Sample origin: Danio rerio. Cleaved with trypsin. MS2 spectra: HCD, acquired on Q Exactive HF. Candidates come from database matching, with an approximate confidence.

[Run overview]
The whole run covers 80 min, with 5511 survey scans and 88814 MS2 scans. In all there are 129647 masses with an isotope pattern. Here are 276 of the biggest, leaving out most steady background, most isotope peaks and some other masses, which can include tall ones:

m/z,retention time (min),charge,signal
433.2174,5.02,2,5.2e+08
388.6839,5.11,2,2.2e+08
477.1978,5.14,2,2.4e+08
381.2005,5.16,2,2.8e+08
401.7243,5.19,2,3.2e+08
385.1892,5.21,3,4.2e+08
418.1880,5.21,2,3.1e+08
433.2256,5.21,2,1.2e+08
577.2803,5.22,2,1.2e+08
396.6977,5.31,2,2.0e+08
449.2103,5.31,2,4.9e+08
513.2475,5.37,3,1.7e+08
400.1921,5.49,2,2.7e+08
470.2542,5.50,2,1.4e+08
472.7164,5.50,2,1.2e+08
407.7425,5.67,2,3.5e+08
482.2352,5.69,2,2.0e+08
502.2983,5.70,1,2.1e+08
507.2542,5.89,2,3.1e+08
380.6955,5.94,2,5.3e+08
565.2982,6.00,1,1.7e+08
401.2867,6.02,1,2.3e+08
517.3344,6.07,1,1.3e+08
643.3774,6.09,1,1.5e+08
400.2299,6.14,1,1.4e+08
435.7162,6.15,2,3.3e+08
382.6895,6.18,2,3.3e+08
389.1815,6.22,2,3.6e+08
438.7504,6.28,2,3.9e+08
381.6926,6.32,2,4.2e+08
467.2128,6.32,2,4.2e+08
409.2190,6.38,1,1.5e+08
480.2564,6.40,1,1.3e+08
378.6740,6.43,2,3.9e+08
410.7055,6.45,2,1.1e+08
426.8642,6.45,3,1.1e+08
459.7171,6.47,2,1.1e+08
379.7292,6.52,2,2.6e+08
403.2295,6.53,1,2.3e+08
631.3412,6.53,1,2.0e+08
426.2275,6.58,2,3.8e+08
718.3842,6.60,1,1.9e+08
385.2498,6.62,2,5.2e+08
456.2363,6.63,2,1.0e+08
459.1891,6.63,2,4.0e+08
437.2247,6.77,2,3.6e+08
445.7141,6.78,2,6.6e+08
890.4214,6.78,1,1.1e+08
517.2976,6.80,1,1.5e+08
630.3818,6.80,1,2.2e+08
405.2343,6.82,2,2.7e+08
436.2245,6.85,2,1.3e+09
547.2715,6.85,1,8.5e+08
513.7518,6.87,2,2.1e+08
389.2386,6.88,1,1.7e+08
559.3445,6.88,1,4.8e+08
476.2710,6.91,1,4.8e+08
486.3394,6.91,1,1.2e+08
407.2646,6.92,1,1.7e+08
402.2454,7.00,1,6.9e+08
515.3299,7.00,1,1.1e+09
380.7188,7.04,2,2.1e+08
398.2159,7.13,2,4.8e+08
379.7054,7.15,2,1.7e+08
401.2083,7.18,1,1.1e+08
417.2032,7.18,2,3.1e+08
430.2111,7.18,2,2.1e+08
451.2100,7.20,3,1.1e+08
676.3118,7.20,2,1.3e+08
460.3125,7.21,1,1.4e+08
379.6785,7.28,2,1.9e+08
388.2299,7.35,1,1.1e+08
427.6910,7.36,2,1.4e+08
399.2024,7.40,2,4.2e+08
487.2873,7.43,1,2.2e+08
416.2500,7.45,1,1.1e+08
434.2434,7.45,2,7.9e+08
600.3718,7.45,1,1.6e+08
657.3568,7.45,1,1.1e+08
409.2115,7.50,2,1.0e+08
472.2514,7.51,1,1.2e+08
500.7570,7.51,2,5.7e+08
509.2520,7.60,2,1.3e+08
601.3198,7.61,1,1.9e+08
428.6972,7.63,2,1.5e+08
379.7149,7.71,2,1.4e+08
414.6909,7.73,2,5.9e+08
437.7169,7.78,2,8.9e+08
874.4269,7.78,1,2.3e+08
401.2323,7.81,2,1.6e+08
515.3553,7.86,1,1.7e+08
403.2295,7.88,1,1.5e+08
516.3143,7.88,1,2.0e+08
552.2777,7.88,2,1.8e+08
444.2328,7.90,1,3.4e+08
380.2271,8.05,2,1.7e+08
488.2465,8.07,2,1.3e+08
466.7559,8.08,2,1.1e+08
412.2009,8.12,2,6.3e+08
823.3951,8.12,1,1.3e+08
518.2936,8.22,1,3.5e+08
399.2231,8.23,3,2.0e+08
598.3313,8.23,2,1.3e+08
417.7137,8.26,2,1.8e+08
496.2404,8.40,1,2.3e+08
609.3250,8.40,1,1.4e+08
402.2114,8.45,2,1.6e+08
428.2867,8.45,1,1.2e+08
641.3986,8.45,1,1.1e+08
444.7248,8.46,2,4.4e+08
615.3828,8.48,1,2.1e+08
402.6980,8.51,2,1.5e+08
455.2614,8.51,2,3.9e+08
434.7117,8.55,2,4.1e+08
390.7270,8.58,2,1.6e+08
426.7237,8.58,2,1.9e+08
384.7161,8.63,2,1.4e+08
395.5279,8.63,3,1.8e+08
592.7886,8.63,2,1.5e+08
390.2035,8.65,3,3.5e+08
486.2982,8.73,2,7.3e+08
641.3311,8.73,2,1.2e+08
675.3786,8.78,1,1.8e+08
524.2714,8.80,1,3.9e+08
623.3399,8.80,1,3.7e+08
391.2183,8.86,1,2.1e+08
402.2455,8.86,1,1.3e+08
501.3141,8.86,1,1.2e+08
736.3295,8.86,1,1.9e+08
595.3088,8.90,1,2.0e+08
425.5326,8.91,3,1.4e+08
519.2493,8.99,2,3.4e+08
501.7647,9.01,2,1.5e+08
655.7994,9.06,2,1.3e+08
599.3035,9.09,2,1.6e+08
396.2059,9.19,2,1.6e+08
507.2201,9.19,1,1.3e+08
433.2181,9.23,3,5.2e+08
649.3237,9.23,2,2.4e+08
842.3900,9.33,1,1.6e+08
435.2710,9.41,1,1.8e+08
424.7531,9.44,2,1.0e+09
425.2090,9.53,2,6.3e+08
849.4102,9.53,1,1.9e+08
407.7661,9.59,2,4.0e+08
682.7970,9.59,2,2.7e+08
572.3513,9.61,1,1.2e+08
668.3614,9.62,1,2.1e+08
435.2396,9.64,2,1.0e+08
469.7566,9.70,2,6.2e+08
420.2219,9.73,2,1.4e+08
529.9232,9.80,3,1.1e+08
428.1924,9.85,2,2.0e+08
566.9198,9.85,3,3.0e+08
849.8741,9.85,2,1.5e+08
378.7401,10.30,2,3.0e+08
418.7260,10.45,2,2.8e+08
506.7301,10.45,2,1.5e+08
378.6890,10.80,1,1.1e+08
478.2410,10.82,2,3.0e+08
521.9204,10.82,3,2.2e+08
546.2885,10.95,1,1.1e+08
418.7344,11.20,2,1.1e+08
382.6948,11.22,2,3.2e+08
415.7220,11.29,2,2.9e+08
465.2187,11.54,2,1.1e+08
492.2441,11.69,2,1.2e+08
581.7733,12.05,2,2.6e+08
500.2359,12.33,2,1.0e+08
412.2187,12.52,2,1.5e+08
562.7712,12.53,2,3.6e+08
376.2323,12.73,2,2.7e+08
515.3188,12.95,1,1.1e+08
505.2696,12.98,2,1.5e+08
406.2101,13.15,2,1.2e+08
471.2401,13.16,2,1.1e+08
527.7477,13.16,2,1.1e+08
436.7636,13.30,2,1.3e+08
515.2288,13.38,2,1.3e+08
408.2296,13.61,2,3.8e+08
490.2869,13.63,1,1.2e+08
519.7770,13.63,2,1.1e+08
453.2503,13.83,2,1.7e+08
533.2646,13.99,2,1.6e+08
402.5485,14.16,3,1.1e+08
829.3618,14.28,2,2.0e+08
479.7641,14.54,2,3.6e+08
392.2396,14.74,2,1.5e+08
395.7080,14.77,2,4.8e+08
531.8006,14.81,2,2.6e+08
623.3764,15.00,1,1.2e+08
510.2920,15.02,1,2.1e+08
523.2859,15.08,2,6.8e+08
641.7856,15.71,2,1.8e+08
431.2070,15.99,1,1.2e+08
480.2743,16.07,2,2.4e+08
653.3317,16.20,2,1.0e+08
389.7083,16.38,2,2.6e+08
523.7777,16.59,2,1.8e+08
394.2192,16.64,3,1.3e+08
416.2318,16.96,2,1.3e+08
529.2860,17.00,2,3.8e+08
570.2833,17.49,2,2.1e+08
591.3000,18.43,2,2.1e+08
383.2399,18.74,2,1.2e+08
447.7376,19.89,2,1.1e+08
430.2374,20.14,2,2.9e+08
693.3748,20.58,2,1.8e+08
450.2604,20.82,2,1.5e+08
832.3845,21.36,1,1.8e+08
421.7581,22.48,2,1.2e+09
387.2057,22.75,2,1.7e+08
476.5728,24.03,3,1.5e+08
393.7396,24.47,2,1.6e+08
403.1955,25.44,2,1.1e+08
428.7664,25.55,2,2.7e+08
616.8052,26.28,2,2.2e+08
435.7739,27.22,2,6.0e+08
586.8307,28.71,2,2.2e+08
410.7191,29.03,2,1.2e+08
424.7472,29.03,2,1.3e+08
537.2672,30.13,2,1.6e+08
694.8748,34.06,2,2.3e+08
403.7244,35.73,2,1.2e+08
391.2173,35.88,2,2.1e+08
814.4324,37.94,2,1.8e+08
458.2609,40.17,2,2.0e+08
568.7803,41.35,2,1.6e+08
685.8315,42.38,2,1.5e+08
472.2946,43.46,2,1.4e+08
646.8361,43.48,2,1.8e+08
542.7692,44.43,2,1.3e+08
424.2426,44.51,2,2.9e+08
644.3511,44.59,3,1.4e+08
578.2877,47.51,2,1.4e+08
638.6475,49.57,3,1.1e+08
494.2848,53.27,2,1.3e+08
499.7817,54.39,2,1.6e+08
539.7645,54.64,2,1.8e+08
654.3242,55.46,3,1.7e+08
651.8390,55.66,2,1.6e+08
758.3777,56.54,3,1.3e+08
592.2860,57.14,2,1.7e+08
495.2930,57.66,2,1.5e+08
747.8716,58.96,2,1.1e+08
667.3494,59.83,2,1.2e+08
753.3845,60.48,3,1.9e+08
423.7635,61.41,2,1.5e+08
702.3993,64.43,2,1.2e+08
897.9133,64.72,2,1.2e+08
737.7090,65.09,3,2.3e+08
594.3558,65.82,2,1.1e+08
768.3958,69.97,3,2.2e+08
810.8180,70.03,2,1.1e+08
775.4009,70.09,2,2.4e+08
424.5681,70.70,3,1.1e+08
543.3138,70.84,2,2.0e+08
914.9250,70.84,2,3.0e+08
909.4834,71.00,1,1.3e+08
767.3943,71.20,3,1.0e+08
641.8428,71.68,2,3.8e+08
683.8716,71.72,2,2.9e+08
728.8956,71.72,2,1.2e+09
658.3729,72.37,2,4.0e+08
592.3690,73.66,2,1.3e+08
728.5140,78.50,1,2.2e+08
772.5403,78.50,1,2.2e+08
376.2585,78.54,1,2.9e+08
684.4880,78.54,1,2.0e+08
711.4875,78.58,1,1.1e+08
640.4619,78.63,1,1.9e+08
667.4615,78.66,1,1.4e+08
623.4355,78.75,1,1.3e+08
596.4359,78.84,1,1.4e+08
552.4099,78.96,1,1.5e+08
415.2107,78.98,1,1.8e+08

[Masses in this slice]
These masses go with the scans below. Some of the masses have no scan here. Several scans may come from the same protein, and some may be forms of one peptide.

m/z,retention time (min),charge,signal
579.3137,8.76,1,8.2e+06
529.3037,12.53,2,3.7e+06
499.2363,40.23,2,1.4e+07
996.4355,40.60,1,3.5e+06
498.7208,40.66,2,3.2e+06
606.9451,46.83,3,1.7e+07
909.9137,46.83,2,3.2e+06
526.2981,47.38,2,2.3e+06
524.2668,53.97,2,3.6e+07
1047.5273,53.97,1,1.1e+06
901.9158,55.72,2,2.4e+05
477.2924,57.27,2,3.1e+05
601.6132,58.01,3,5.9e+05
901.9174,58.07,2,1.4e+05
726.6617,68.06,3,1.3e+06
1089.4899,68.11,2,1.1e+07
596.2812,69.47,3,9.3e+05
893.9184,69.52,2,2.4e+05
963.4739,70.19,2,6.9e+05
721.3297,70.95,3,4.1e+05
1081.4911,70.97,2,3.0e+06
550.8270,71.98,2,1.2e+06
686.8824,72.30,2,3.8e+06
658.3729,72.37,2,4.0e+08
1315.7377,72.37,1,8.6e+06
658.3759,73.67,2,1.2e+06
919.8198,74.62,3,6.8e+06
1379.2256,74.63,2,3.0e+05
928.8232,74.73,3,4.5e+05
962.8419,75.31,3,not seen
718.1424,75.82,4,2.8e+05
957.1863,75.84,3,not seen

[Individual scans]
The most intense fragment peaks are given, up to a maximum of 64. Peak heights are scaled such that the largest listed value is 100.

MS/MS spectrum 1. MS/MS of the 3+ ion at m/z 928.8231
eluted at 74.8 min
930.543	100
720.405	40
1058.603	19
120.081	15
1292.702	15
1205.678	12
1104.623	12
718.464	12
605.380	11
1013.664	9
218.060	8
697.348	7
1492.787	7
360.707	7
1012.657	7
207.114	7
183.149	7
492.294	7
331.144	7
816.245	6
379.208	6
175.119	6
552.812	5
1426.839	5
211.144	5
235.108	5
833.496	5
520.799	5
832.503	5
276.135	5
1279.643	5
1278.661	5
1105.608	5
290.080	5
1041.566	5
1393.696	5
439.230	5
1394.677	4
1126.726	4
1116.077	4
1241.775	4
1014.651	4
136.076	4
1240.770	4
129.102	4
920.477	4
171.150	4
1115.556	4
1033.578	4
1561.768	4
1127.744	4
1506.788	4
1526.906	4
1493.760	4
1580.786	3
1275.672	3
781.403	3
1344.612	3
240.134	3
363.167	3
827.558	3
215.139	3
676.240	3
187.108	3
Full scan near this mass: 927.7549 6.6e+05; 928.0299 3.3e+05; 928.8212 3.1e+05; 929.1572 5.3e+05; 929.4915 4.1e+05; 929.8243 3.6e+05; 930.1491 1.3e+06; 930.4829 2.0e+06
First choice: no peptide assigned

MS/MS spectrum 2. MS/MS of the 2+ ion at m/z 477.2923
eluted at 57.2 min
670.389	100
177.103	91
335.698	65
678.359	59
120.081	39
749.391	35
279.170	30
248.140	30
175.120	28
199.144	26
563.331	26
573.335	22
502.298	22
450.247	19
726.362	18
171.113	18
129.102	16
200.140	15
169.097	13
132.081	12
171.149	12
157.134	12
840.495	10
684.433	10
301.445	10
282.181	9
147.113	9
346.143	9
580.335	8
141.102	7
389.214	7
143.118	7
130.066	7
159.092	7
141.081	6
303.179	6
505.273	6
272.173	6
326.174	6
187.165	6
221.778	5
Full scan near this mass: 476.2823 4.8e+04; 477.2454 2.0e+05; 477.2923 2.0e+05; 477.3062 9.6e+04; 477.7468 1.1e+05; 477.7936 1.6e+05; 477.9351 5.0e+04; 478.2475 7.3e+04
First choice: LGLPALVDR (confident)
Fragment matches: 143.118 a2, 171.113 b2, 175.120 y1, 282.181 LPA internal, 335.698 y6²⁺, 389.214 y3, 502.298 y4, 573.335 y5, 670.389 y6, 840.495 y8

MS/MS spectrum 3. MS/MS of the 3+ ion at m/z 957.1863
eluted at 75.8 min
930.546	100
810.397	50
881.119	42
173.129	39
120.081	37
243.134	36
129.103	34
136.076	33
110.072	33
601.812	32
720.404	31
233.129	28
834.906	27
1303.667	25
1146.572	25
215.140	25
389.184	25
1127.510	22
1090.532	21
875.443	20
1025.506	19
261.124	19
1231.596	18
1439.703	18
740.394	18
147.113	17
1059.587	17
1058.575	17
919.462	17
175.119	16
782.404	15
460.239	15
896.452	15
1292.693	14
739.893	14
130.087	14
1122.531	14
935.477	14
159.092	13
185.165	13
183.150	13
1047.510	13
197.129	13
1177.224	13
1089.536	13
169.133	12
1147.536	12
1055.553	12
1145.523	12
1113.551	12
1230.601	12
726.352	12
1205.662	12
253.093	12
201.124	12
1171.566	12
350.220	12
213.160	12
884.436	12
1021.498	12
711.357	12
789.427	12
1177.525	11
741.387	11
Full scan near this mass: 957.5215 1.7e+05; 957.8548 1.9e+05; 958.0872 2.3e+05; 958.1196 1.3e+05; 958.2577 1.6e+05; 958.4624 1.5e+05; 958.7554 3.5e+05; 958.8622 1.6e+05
First choice: KAHGILLLNSNAMDVSFQPIPALTYR (tentative)
Fragment matches: 110.072 H immonium, 120.081 F immonium, 136.076 Y immonium, 175.119 y1, 720.404 y6, 739.893 b14²⁺, 740.394 b14²⁺ M+1, 789.427 b15²⁺, 930.546 y8, 1205.662 y10, 1292.693 y11

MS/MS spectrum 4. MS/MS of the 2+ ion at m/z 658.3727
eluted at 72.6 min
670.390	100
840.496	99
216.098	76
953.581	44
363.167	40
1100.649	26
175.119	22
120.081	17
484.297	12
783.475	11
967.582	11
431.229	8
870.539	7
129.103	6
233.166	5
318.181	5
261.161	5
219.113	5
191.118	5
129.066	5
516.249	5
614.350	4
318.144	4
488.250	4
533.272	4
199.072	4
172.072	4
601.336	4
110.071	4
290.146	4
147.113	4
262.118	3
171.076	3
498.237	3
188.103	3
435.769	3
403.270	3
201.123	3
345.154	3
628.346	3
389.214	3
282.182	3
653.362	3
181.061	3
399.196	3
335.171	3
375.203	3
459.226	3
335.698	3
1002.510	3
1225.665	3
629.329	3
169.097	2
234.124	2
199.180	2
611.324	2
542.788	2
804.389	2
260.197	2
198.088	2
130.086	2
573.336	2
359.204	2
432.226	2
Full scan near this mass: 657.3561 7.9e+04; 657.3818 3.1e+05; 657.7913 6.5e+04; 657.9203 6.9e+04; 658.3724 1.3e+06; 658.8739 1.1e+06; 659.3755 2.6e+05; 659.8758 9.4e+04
Against scan 2, this peptide measures about 362.16 Da heavier. Recurring here: that scan's y1, y3, y5, y6, y6²⁺ and y8. Shifted by that mass: that scan's b2 to 533.272 (b5 here).
First choice: TNFLGLPALVDR (confident)
Fragment matches: 120.081 F immonium, 169.097 PA internal, 175.119 y1, 188.103 a2, 198.088 b2-H2O, 199.072 b2-NH3, 216.098 b2, 233.166 FL-CO internal, 234.124 NF-CO internal, 261.161 FL internal, 262.118 NF internal, 282.182 LPA internal, 290.146 y2, 318.181 FLG internal, 335.171 a3, 335.698 y6²⁺, 345.154 b3-H2O, 363.167 b3, 375.203 NFL internal, 389.214 y3, 432.226 NFLG internal, 459.226 b4-NH3, 516.249 b5-NH3, 533.272 b5, 573.336 y5, 628.346 b6-H2O, 629.329 b6-NH3, 653.362 y6-NH3, 670.390 y6, 783.475 y7, 840.496 y8, 953.581 y9, 1100.649 y10

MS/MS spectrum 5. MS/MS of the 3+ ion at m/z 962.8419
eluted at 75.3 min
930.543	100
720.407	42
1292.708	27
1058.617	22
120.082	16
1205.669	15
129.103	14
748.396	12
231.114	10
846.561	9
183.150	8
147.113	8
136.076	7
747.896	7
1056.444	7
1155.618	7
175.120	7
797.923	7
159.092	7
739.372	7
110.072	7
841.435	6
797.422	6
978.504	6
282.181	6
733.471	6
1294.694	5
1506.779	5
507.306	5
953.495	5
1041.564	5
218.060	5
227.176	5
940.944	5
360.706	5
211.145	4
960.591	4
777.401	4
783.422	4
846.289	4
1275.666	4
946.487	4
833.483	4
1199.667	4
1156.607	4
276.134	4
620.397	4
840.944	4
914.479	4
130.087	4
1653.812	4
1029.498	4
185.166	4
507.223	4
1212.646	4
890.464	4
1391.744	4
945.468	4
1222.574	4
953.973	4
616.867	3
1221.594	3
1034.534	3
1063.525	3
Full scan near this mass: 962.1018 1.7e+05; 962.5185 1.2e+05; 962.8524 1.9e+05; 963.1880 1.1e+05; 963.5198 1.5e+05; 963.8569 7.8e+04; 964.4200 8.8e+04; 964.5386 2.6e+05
First choice: KAHGILLLNSNAM(ox)DVSFQPIPALTYR as its M+1 isotope (fairly confident)
Fragment matches: 110.072 H immonium, 120.082 F immonium, 136.076 Y immonium, 175.120 y1, 183.150 PI-CO internal, 211.145 PI internal, 227.176 IL internal, 276.134 FQ internal, 282.181 IPA internal, 360.706 y6²⁺, 507.306 b5, 616.867 b12²⁺, 620.397 b6, 720.407 y6, 733.471 b7, 739.372 b14-NH3²⁺, 747.896 b14²⁺, 748.396 b14²⁺ M+1, 797.422 b15²⁺, 797.923 b15²⁺ M+1, 833.483 y7, 840.944 b16²⁺, 846.561 b8, 914.479 b17²⁺, 930.543 y8, 960.591 b9, 978.504 b18²⁺, 1041.564 y9-NH3, 1058.617 y9, 1205.669 y10, 1275.666 y11-NH3, 1292.708 y11, 1391.744 y12, 1506.779 y13, 1653.812 y14

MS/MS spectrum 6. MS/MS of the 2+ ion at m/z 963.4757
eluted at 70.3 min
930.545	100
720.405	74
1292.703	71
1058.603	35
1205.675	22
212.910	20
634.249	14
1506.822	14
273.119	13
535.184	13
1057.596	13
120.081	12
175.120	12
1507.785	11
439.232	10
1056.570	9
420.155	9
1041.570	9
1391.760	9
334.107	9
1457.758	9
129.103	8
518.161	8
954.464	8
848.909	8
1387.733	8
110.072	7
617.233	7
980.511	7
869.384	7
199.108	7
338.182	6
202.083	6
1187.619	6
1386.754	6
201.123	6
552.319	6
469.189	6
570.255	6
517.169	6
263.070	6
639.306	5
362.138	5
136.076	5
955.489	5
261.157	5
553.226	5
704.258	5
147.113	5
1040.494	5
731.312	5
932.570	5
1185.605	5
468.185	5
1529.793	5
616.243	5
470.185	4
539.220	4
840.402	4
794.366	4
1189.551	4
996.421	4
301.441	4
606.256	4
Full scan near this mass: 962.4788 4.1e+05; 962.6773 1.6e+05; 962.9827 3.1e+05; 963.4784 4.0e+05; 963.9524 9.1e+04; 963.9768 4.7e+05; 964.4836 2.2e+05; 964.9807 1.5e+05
First choice: SNAM(ox)DVSFQPIPALTYR (confident)
Fragment matches: 120.081 F immonium, 136.076 Y immonium, 175.120 y1, 202.083 b2, 263.070 M(ox)D internal, 273.119 b3, 334.107 AM(ox)D internal, 338.182 y2, 362.138 M(ox)DV internal, 420.155 b4, 439.232 y3, 517.169 b5-H2O, 518.161 b5-NH3, 535.184 b5, 552.319 y4, 570.255 b6-CH4SO, 606.256 a6, 616.243 b6-H2O, 617.233 b6-NH3, 634.249 b6, 704.258 b7-NH3, 720.405 y6, 930.545 y8, 954.464 precursor-H2O²⁺, 996.421 b9, 1041.570 y9-NH3, 1058.603 y9, 1205.675 y10, 1292.703 y11, 1391.760 y12, 1506.822 y13

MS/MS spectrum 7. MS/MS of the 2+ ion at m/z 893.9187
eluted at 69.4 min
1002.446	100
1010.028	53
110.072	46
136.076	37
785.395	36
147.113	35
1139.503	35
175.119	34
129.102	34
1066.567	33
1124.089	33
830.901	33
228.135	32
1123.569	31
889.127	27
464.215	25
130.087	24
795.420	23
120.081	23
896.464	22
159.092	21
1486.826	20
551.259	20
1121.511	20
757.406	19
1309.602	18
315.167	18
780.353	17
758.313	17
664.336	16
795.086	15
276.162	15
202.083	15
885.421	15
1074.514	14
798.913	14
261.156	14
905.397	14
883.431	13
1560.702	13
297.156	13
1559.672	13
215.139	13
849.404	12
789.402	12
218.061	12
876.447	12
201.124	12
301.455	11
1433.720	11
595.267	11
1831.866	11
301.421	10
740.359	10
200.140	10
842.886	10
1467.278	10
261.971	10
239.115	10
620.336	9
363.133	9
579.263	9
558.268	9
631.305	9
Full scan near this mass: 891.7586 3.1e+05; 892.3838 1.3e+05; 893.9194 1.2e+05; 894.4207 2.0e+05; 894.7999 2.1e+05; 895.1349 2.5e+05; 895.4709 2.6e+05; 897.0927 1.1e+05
First choice: LNSYGIHPFYMGMEK (confident)
Fragment matches: 110.072 H immonium, 120.081 F immonium, 129.102 y1-H2O, 130.087 y1-NH3, 136.076 Y immonium, 147.113 y1, 200.140 a2, 202.083 NS internal, 228.135 b2, 297.156 b3-H2O, 315.167 b3, 464.215 y4, 595.267 y5, 631.305 b6-NH3, 758.313 y6, 780.353 y13²⁺, 785.395 b7, 885.421 precursor-NH3²⁺, 905.397 y7, 1002.446 y8, 1121.511 y9-H2O, 1139.503 y9, 1309.602 y11, 1559.672 y13

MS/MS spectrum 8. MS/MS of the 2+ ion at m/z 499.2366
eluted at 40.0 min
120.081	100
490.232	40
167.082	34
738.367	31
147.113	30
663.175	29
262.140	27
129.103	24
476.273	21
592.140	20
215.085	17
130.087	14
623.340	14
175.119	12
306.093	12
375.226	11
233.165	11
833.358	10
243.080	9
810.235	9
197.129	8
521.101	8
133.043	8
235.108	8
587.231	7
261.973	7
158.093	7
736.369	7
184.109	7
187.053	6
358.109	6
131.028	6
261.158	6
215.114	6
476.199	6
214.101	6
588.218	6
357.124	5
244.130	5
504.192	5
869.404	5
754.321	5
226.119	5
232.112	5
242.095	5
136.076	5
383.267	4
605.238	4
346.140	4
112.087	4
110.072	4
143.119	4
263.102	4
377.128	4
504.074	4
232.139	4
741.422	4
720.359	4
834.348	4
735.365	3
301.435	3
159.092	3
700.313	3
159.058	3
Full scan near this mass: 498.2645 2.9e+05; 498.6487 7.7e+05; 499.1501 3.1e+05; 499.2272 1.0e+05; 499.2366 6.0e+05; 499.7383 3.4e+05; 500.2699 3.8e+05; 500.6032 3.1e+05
First choice: QMDFTLDK (confident)
Fragment matches: 120.081 F immonium, 129.103 y1-H2O, 130.087 y1-NH3, 147.113 y1, 232.112 a2, 235.108 DF-CO internal, 242.095 b2-H2O, 243.080 b2-NH3, 244.130 y2-H2O, 262.140 y2, 263.102 DF internal, 357.124 b3-H2O, 358.109 b3-NH3, 375.226 y3, 476.273 y4, 490.232 precursor-H2O²⁺, 504.192 b4-H2O, 605.238 b5-H2O, 623.340 y5, 720.359 y6-H2O, 738.367 y6, 833.358 b7-H2O, 869.404 y7

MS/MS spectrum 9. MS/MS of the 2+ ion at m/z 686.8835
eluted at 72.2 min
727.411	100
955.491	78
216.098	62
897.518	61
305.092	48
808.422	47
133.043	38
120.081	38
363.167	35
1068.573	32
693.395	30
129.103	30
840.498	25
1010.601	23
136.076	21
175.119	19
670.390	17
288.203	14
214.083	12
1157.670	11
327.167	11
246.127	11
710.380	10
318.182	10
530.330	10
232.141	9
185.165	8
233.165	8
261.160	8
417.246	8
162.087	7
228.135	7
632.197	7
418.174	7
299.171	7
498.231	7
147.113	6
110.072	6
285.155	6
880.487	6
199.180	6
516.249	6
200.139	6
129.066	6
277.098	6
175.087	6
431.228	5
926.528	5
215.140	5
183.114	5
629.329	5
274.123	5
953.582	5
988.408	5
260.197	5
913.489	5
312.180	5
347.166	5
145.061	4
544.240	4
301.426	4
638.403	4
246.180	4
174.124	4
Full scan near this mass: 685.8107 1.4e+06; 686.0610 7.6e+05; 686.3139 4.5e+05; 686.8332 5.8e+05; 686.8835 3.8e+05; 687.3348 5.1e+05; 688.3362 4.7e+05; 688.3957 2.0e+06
Relative to scan 4, the neutral mass is about 57.02 Da heavier. The peaks in common include that scan's b2, b3 and y1. Shifted by that mass: that scan's y2 to 347.166, y6 to 727.411, y7 to 840.498, y8 to 897.518, y9 to 1010.601.
First choice: TNFLGLPALVD(cam)R (leaning)
Fragment matches: 120.081 F immonium, 175.119 y1, 216.098 b2, 318.182 FLG internal, 347.166 y2, 363.167 b3, 516.249 b5-NH3, 629.329 b6-NH3, 710.380 y6-NH3, 727.411 y6, 840.498 y7, 880.487 y8-NH3, 897.518 y8, 1010.601 y9, 1157.670 y10

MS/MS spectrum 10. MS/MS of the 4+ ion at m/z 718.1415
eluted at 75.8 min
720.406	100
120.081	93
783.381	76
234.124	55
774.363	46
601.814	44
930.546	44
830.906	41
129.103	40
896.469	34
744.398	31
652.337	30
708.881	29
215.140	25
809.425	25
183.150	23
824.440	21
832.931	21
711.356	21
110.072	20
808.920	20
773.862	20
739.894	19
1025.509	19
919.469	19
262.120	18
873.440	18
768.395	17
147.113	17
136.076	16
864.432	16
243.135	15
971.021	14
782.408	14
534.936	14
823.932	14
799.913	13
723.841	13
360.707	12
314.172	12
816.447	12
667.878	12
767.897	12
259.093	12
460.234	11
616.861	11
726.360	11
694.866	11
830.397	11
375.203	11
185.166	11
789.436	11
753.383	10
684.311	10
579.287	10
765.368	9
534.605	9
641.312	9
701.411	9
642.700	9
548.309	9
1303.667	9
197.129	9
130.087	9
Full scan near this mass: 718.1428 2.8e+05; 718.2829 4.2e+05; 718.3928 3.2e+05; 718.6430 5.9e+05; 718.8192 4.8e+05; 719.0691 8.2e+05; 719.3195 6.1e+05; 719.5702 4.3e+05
First choice: KAHGILLLNSNAMDVSFQPIPALTYR (tentative)
Fragment matches: 110.072 H immonium, 120.081 F immonium, 136.076 Y immonium, 360.707 y6²⁺, 616.861 b12²⁺, 720.406 y6, 739.894 b14²⁺, 789.436 b15²⁺, 824.440 b16-NH3²⁺, 930.546 y8

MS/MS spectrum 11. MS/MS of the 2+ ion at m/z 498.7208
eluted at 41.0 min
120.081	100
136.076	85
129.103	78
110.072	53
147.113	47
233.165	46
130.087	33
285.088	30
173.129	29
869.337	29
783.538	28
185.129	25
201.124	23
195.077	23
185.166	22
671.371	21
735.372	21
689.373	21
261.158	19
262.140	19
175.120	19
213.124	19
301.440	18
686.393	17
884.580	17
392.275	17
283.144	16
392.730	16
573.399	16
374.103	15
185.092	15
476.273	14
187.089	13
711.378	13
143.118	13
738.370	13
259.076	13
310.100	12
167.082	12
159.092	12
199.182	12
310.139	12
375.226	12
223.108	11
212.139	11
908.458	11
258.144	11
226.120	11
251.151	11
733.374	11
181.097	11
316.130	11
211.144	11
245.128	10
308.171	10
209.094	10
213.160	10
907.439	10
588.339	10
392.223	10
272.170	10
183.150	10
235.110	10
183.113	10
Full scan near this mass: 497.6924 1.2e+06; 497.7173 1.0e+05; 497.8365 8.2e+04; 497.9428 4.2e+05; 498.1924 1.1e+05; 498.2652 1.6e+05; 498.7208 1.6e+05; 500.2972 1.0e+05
Relative to scan 8, this peptide measures about 1.03 Da lighter. Recurring here: scan 8's y1, y2, y3, y4 and y6.
First choice: (pyro)-QM(ox)DFTLDK (confident)
Fragment matches: 120.081 F immonium, 129.103 y1-H2O, 130.087 y1-NH3, 147.113 y1, 195.077 b2-CH4SO, 259.076 b2, 262.140 y2, 374.103 b3, 375.226 y3, 476.273 y4, 738.370 y6

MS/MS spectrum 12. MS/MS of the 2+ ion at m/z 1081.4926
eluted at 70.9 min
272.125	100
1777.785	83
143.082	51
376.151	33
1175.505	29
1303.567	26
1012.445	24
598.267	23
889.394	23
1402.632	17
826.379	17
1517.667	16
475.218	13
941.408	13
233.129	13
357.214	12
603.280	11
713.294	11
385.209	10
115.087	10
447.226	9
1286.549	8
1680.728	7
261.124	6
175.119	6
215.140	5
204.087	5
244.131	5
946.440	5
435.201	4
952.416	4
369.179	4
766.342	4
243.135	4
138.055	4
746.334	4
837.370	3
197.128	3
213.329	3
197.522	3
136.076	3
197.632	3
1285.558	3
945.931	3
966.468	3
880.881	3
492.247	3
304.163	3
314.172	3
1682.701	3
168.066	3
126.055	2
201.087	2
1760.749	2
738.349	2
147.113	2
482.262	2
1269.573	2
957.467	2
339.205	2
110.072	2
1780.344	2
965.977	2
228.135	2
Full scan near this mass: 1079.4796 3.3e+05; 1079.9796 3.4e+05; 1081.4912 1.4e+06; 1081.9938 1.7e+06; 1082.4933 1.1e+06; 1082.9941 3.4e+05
First choice: AAEIPYDVQYADIDYMER (confident)
Fragment matches: 115.087 a2, 136.076 Y immonium, 143.082 b2, 175.119 y1, 201.087 AE internal, 215.140 EI-CO internal, 228.135 VQ internal, 233.129 PY-CO internal, 243.135 EI internal, 244.131 a3, 261.124 PY internal, 272.125 b3, 304.163 y2, 314.172 AEI internal, 357.214 a4, 376.151 PYD internal, 385.209 b4, 435.201 y3, 475.218 PYDV internal, 482.262 b5, 598.267 y4, 603.280 PYDVQ internal, 713.294 y5, 766.342 PYDVQY internal, 826.379 y6, 880.881 y14-NH3²⁺, 889.394 y14²⁺, 941.408 y7, 945.931 y15²⁺, 946.440 y15²⁺ M+1, 1012.445 y8, 1175.505 y9, 1285.558 y10-H2O, 1286.549 y10-NH3, 1303.567 y10, 1402.632 y11, 1517.667 y12, 1680.728 y13, 1760.749 y14-NH3, 1777.785 y14

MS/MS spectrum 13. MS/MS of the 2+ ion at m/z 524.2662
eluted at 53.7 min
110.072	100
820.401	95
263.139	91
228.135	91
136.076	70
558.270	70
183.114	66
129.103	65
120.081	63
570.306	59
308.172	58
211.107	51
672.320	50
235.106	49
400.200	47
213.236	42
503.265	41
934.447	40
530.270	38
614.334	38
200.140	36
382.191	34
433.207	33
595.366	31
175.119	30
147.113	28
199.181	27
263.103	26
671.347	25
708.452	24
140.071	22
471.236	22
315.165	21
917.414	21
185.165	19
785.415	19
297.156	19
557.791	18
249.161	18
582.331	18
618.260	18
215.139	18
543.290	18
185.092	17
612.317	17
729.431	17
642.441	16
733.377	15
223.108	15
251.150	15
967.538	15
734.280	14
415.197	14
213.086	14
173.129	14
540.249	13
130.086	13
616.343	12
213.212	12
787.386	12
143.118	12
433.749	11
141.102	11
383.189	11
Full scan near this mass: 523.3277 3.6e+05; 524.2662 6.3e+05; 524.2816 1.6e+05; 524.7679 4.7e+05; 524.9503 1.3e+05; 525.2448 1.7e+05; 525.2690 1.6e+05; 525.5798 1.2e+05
Relative to scan 7, the neutral mass is about 739.30 Da lighter. Recurring here: that scan's b2 and b3. Moved by the same mass: scan 7's y8 to 263.139 (y2 here), y9 to 400.200 (y3 here), y11 to 570.306 (y5 here).
First choice: LNSYGIHPF (confident)
Fragment matches: 110.072 H immonium, 120.081 F immonium, 136.076 Y immonium, 200.140 a2, 211.107 b2-NH3, 228.135 b2, 251.150 IH internal, 263.139 y2, 297.156 b3-H2O, 308.172 GIH internal, 315.165 b3, 382.191 y3-H2O, 400.200 y3, 471.236 YGIH internal, 570.306 y5, 733.377 y6, 820.401 y7, 917.414 y8-NH3, 934.447 y8

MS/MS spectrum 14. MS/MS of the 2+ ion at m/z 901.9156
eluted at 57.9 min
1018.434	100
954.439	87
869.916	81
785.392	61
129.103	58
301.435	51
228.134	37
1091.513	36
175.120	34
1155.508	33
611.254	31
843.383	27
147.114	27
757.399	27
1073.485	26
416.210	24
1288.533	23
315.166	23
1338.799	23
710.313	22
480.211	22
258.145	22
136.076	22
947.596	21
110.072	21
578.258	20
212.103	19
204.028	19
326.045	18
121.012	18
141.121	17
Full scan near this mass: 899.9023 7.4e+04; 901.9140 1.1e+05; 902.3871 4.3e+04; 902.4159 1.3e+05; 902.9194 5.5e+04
Compared with scan 7, this peptide measures about 15.99 Da heavier. Shared peaks include scan 7's b2, b3, b7 and y1. Shifted by that mass: scan 7's y4 to 480.211, y5 to 611.254, y8 to 1018.434, y9 to 1155.508.
First choice: LNSYGIHPFYMGM(ox)EK (fairly confident); alternatively LNSYGIHPFYM(ox)GMEK (doubtful)
Fragment matches (first sequence): 110.072 H immonium, 129.103 y1-H2O, 136.076 Y immonium, 147.114 y1, 228.134 b2, 258.145 y2-H2O, 315.166 b3, 480.211 y4, 578.258 y9²⁺, 611.254 y5, 710.313 y6-CH4SO, 757.399 a7, 785.392 b7, 869.916 precursor-CH4SO²⁺, 954.439 y8-CH4SO, 1018.434 y8, 1155.508 y9

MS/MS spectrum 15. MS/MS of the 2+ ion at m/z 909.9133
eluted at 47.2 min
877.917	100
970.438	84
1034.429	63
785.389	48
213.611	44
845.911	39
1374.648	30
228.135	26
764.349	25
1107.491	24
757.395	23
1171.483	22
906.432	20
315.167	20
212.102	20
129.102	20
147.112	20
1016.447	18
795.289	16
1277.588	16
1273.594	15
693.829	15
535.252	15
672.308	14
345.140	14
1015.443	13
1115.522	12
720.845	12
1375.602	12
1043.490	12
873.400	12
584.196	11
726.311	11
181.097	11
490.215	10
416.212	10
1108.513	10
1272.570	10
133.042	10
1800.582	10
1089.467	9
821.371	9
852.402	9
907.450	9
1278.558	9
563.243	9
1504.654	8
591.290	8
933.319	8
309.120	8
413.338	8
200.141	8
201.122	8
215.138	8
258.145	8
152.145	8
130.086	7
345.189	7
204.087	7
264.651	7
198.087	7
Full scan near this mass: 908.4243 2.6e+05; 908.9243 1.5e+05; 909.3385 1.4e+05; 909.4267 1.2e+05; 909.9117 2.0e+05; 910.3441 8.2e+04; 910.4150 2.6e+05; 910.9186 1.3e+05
Compared with scan 14, the neutral mass is about 16.00 Da heavier. Recurring here: scan 14's b2, b3, b7 and y1. Moved by the same mass: that scan's y8 to 1034.429, y9 to 1171.483.
First choice: LNSYGIHPFYM(ox)GM(ox)EK (fairly confident)
Fragment matches: 129.102 y1-H2O, 130.086 y1-NH3, 147.112 y1, 200.141 a2, 228.135 b2, 258.145 y2-H2O, 315.167 b3, 416.212 y4-CH4SO, 535.252 b5, 726.311 y6-CH4SO, 757.395 a7, 785.389 b7, 877.917 precursor-CH4SO²⁺, 970.438 y8-CH4SO, 1034.429 y8, 1107.491 y9-CH4SO, 1171.483 y9, 1277.588 y11-CH4SO, 1504.654 y12

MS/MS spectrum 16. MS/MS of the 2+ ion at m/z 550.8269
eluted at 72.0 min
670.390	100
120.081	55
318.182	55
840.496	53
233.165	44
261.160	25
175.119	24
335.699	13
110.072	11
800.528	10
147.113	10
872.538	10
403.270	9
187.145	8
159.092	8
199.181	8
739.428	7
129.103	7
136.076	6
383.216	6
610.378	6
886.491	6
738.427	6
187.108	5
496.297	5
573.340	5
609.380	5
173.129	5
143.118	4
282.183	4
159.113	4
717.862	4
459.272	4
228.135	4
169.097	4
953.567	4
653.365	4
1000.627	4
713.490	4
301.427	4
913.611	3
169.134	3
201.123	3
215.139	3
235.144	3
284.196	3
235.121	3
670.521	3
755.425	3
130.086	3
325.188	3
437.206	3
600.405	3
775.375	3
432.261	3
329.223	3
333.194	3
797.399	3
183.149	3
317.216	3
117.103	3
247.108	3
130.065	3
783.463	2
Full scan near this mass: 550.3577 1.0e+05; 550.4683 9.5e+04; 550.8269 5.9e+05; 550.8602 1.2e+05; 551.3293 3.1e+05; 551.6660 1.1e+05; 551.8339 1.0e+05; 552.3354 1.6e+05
Compared with scan 2, this peptide measures about 147.07 Da heavier. Recurring here: that scan's y1, y5, y6, y6²⁺ and y8. Moved by the same mass: scan 2's b2 to 318.182 (b3 here).
First choice: FLGLPALVDR (confident)
Fragment matches: 120.081 F immonium, 169.097 PA internal, 175.119 y1, 233.165 a2, 261.160 b2, 282.183 LPA internal, 284.196 LGL internal, 318.182 b3, 335.699 y6²⁺, 573.340 y5, 653.365 y6-NH3, 670.390 y6, 840.496 y8

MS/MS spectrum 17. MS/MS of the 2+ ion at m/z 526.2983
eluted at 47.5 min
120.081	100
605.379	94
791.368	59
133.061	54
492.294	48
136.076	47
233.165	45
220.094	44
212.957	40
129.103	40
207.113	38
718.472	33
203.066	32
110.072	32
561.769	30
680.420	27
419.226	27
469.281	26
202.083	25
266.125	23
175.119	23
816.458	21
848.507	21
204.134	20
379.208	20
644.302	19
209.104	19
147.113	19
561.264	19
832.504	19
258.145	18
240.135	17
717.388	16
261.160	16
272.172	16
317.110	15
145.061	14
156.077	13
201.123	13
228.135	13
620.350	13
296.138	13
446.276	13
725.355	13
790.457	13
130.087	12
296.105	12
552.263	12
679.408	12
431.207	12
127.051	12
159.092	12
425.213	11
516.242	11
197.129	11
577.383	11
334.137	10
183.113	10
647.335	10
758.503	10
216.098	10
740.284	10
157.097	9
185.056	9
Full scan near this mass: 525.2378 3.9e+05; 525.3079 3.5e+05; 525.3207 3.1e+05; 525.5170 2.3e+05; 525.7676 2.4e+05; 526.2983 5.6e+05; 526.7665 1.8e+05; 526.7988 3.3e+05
First choice: AHGILLLNSN (confident)
Fragment matches: 110.072 H immonium, 133.061 y1, 202.083 y2-H2O, 203.066 y2-NH3, 209.104 b2, 220.094 y2, 266.125 b3, 317.110 y3-NH3, 334.137 y3, 379.208 b4, 492.294 b5, 577.383 a6, 605.379 b6, 832.504 b8

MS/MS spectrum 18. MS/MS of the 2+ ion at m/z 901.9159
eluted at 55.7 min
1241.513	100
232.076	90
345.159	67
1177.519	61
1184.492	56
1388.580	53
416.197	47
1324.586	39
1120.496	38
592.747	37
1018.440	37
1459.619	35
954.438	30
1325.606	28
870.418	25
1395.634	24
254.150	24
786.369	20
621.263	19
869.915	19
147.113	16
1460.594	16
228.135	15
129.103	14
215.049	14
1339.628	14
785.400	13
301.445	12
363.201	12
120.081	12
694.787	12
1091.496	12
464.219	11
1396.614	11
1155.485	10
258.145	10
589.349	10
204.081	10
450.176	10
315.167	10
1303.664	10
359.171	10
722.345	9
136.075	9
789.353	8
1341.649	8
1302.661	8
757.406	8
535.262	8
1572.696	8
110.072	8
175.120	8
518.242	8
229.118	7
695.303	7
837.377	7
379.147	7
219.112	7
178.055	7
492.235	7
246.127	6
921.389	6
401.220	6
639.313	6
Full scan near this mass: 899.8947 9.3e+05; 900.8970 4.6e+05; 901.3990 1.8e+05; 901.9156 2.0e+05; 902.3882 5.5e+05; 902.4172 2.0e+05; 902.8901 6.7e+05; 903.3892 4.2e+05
Same precursor as scan 14, but 2 min earlier. A modification may sit on another residue here, which would move the fragments between the two sites. Recurring here: that scan's b2, b3, b7, y1 and y8.
First choice: LNSYGIHPFYM(ox)GMEK (confident)
Fragment matches: 110.072 H immonium, 120.081 F immonium, 129.103 y1-H2O, 136.075 Y immonium, 147.113 y1, 228.135 b2, 258.145 y2-H2O, 315.167 b3, 464.219 y4, 757.406 a7, 785.400 b7, 869.915 precursor-CH4SO²⁺, 870.418 precursor-CH4SO²⁺ M+1, 921.389 y7, 954.438 y8-CH4SO, 1018.440 y8, 1091.496 y9-CH4SO, 1325.606 y11, 1339.628 b11
Probably mixed in: AC(cam)IAFGPGEDM(ox)FESTR (2+), giving 175.120 y1, 232.076 b2, 345.159 b3, 363.201 y3, 416.197 b4, 639.313 y5, 1184.492 y10, 1241.513 y11, 1388.580 y12, 1459.619 y13, 1572.696 y14

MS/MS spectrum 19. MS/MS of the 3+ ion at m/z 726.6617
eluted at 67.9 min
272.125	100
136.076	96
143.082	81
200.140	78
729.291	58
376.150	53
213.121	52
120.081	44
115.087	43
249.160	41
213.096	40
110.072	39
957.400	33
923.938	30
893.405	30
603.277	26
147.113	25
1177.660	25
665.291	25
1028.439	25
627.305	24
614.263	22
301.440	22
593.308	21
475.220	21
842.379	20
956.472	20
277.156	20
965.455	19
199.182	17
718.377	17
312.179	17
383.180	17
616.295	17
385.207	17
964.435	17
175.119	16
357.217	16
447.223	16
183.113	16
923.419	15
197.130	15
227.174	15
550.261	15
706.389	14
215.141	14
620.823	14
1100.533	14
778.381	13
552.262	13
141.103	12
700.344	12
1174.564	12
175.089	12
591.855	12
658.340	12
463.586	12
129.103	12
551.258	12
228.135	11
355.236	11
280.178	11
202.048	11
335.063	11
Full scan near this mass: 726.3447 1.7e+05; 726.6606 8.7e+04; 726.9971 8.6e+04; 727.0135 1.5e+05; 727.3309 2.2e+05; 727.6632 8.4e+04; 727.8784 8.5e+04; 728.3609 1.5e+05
Compared with scan 12, this peptide measures about 15.99 Da heavier. The peaks in common include that scan's b2, b3, b4 and y1. Moved by the same mass: scan 12's y4 to 614.263, y5 to 729.291, y6 to 842.379, y7 to 957.400, y8 to 1028.439.
First choice: AAEIPYDVQYADIDYM(ox)ER (confident)
Fragment matches: 115.087 a2, 136.076 Y immonium, 143.082 b2, 175.119 y1, 272.125 b3, 357.217 a4, 376.150 PYD internal, 385.207 b4, 475.220 PYDV internal, 550.261 y4-CH4SO, 603.277 PYDVQ internal, 614.263 y4, 665.291 y5-CH4SO, 729.291 y5, 842.379 y6, 893.405 y7-CH4SO, 957.400 y7, 964.435 y8-CH4SO, 1028.439 y8

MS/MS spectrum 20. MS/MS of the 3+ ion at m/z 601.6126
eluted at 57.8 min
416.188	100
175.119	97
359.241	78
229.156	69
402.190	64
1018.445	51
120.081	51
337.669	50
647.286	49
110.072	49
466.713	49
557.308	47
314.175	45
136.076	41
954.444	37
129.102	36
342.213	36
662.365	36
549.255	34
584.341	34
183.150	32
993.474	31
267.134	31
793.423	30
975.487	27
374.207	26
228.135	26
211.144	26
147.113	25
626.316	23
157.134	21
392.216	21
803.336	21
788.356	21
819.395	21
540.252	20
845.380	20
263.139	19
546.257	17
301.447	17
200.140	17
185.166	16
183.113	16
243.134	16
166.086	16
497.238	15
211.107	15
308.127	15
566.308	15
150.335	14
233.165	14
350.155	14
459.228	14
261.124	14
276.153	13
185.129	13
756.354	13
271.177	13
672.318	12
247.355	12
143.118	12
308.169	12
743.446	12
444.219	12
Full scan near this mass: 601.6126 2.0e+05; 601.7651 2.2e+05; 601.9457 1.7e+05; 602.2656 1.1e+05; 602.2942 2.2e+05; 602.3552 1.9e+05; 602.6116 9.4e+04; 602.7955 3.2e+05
Same neutral mass as scan 14, in a different charge state and at about the same time. A modification may sit on another residue here, which would move the fragments between the two sites. Shared peaks include scan 14's b2, y1 and y8.
First choice: LNSYGIHPFYM(ox)GMEK (tentative); alternatively LNSYGIHPFYMGM(ox)EK (doubtful)
Fragment matches (first sequence): 110.072 H immonium, 120.081 F immonium, 129.102 y1-H2O, 136.076 Y immonium, 147.113 y1, 200.140 a2, 211.107 b2-NH3, 228.135 b2, 276.153 y2, 756.354 y13-CH4SO²⁺, 788.356 y13²⁺, 845.380 y14²⁺, 954.444 y8-CH4SO, 1018.445 y8

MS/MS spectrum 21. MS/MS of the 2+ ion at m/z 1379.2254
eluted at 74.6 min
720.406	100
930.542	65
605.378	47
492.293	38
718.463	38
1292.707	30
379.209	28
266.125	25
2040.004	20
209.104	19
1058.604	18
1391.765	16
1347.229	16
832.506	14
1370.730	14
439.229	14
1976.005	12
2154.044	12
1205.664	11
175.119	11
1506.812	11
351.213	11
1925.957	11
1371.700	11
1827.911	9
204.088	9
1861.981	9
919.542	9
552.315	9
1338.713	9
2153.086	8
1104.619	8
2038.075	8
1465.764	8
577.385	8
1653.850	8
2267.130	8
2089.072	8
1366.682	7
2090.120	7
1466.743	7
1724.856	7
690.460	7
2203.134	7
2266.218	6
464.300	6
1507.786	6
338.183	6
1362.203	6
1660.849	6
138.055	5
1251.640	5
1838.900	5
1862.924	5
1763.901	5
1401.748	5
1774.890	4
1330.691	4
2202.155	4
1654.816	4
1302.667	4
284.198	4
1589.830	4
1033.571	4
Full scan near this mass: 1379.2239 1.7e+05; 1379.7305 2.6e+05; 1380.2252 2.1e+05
Compared with scan 6, this peptide measures about 831.50 Da heavier. Recurring here: scan 6's y4, y6, y8, y9, y10, y11, y12 and y13. Moved by the same mass: that scan's b2 to 1033.571 (b10 here), b3 to 1104.619 (b11 here), b4 to 1251.640 (b12 here), b5 to 1366.682 (b13 here), b6 to 1465.764 (b14 here).
First choice: AHGILLLNSNAM(ox)DVSFQPIPALTYR (confident)
Fragment matches: 175.119 y1, 209.104 b2, 266.125 b3, 284.198 GIL internal, 338.183 y2, 351.213 a4, 379.209 b4, 439.229 y3, 464.300 a5, 492.293 b5, 552.315 y4, 577.385 a6, 605.378 b6, 718.463 b7, 720.406 y6, 832.506 b8, 919.542 b9, 930.542 y8, 1033.571 b10, 1058.604 y9, 1104.619 b11, 1205.664 y10, 1251.640 b12, 1292.707 y11, 1347.229 precursor-CH4SO²⁺, 1366.682 b13, 1370.730 precursor-NH3²⁺, 1391.765 y12, 1401.748 b14-CH4SO, 1465.764 b14, 1506.812 y13, 1589.830 y14-CH4SO, 1653.850 y14, 1724.856 y15, 1763.901 b17-CH4SO, 1827.911 b17, 1838.900 y16, 1925.957 y17, 2038.075 b19, 2040.004 y18, 2089.072 y19-CH4SO, 2153.086 y19, 2202.155 y20-CH4SO

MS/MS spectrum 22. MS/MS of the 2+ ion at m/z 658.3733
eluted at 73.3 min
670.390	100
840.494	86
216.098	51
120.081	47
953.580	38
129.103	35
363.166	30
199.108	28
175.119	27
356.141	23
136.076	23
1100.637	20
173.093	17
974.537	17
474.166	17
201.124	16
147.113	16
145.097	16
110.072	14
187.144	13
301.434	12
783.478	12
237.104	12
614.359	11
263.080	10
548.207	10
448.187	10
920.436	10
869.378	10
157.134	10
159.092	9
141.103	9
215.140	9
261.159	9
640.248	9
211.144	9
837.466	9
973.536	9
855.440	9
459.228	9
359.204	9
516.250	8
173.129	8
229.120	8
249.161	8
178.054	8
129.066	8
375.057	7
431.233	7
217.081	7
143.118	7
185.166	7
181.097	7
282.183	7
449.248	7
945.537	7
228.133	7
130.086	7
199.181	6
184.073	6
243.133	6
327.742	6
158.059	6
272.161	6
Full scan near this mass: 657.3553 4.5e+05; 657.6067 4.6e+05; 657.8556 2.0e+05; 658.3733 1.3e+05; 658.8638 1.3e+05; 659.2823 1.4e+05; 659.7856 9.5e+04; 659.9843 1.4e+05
The same precursor as scan 4. Shared peaks include that scan's b2, b3, y1, y6, y7, y8, y9 and y10.
First choice: TNFLGLPALVDR (confident)
Fragment matches: 120.081 F immonium, 175.119 y1, 211.144 LP internal, 216.098 b2, 261.159 FL internal, 282.183 LPA internal, 363.166 b3, 459.228 b4-NH3, 516.250 b5-NH3, 670.390 y6, 783.478 y7, 840.494 y8, 953.580 y9, 1100.637 y10

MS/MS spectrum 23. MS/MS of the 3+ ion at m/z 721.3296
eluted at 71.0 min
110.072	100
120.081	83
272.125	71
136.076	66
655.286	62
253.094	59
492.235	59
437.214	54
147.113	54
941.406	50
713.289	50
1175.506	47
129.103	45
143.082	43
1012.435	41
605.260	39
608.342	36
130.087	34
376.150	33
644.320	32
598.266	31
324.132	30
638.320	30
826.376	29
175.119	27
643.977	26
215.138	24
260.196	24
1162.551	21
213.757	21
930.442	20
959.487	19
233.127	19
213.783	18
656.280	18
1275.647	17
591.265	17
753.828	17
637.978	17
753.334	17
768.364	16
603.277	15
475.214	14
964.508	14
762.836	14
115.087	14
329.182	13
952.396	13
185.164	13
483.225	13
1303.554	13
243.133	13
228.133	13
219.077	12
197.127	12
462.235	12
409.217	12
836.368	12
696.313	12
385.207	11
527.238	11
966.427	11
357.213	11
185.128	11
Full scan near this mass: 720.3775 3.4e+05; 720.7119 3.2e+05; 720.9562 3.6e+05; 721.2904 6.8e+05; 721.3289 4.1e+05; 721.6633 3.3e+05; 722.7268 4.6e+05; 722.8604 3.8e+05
Same neutral mass as scan 12, in a different charge state and at about the same time. Shared peaks include that scan's y1, y4, y5, y6, y7, y8, y9 and y10.
First choice: AAEIPYDVQYADIDYMER (confident)
Fragment matches: 115.087 a2, 136.076 Y immonium, 143.082 b2, 175.119 y1, 272.125 b3, 357.213 a4, 376.150 PYD internal, 385.207 b4, 462.235 VQYA internal, 598.266 y4, 603.277 PYDVQ internal, 713.289 y5, 826.376 y6, 941.406 y7, 1012.435 y8, 1175.506 y9, 1303.554 y10

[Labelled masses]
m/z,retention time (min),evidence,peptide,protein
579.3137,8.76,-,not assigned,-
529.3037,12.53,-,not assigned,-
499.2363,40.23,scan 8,QMDFTLDK,"Sucrase-isomaltase, intestinal (A0AC58HWA7)"
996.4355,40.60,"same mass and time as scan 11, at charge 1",(pyro)-QM(ox)DFTLDK,"Sucrase-isomaltase, intestinal (A0AC58HWA7)"
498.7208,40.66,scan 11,(pyro)-QM(ox)DFTLDK,"Sucrase-isomaltase, intestinal (A0AC58HWA7)"
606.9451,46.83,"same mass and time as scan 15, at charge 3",LNSYGIHPFYM(ox)GM(ox)EK,"Sucrase-isomaltase, intestinal (A0AC58HWA7)"
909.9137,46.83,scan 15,LNSYGIHPFYM(ox)GM(ox)EK,"Sucrase-isomaltase, intestinal (A0AC58HWA7)"
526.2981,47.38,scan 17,AHGILLLNSN,"Sucrase-isomaltase, intestinal (A0AC58HWA7)"
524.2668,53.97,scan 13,LNSYGIHPF,"Sucrase-isomaltase, intestinal (A0AC58HWA7)"
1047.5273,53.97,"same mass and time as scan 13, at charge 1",LNSYGIHPF,"Sucrase-isomaltase, intestinal (A0AC58HWA7)"
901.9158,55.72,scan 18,LNSYGIHPFYM(ox)GMEK,"Sucrase-isomaltase, intestinal (A0AC58HWA7)"
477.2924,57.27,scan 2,LGLPALVDR,"Sucrase-isomaltase, intestinal (A0AC58HWA7)"
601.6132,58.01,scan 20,LNSYGIHPFYM(ox)GMEK (site uncertain),"Sucrase-isomaltase, intestinal (A0AC58HWA7)"
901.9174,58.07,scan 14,LNSYGIHPFYMGM(ox)EK (site uncertain),"Sucrase-isomaltase, intestinal (A0AC58HWA7)"
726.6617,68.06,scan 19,AAEIPYDVQYADIDYM(ox)ER,"Sucrase-isomaltase, intestinal (A0AC58HWA7)"
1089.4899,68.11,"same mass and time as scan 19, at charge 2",AAEIPYDVQYADIDYM(ox)ER,"Sucrase-isomaltase, intestinal (A0AC58HWA7)"
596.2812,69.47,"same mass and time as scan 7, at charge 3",LNSYGIHPFYMGMEK,"Sucrase-isomaltase, intestinal (A0AC58HWA7)"
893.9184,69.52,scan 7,LNSYGIHPFYMGMEK,"Sucrase-isomaltase, intestinal (A0AC58HWA7)"
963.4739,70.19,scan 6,SNAM(ox)DVSFQPIPALTYR,"Sucrase-isomaltase, intestinal (A0AC58HWA7)"
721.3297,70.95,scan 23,AAEIPYDVQYADIDYMER,"Sucrase-isomaltase, intestinal (A0AC58HWA7)"
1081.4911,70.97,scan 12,AAEIPYDVQYADIDYMER,"Sucrase-isomaltase, intestinal (A0AC58HWA7)"
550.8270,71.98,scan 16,FLGLPALVDR,"Sucrase-isomaltase, intestinal (A0AC58HWA7)"
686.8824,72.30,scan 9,TNFLGLPALVD(cam)R (uncertain),"Sucrase-isomaltase, intestinal (A0AC58HWA7), if the peptide is right"
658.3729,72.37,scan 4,TNFLGLPALVDR,"Sucrase-isomaltase, intestinal (A0AC58HWA7)"
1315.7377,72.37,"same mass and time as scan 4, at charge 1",TNFLGLPALVDR,"Sucrase-isomaltase, intestinal (A0AC58HWA7)"
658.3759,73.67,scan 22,TNFLGLPALVDR,"Sucrase-isomaltase, intestinal (A0AC58HWA7)"
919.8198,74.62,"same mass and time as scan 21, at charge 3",AHGILLLNSNAM(ox)DVSFQPIPALTYR,"Sucrase-isomaltase, intestinal (A0AC58HWA7)"
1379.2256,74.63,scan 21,AHGILLLNSNAM(ox)DVSFQPIPALTYR,"Sucrase-isomaltase, intestinal (A0AC58HWA7)"
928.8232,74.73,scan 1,not assigned,-
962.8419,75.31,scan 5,KAHGILLLNSNAM(ox)DVSFQPIPALTYR as its M+1 isotope,"Sucrase-isomaltase, intestinal (A0AC58HWA7)"
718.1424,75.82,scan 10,KAHGILLLNSNAMDVSFQPIPALTYR (uncertain),"Sucrase-isomaltase, intestinal (A0AC58HWA7), if the peptide is right"
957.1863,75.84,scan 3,KAHGILLLNSNAMDVSFQPIPALTYR (uncertain),"Sucrase-isomaltase, intestinal (A0AC58HWA7), if the peptide is right"

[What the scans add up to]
- Scans 2, 4, 5, 6, 7, 8, 11, 12, 13, 14, 15, 16, 17, 18, 19, 20, 21, 22 and 23: 11 peptides of Sucrase-isomaltase, intestinal (si, A0AC58HWA7). These scans cover residues 1122-1136, 1139-1164 and 1226-1263 of its 1809 residues. Scans 3, 9 and 10 may belong here too.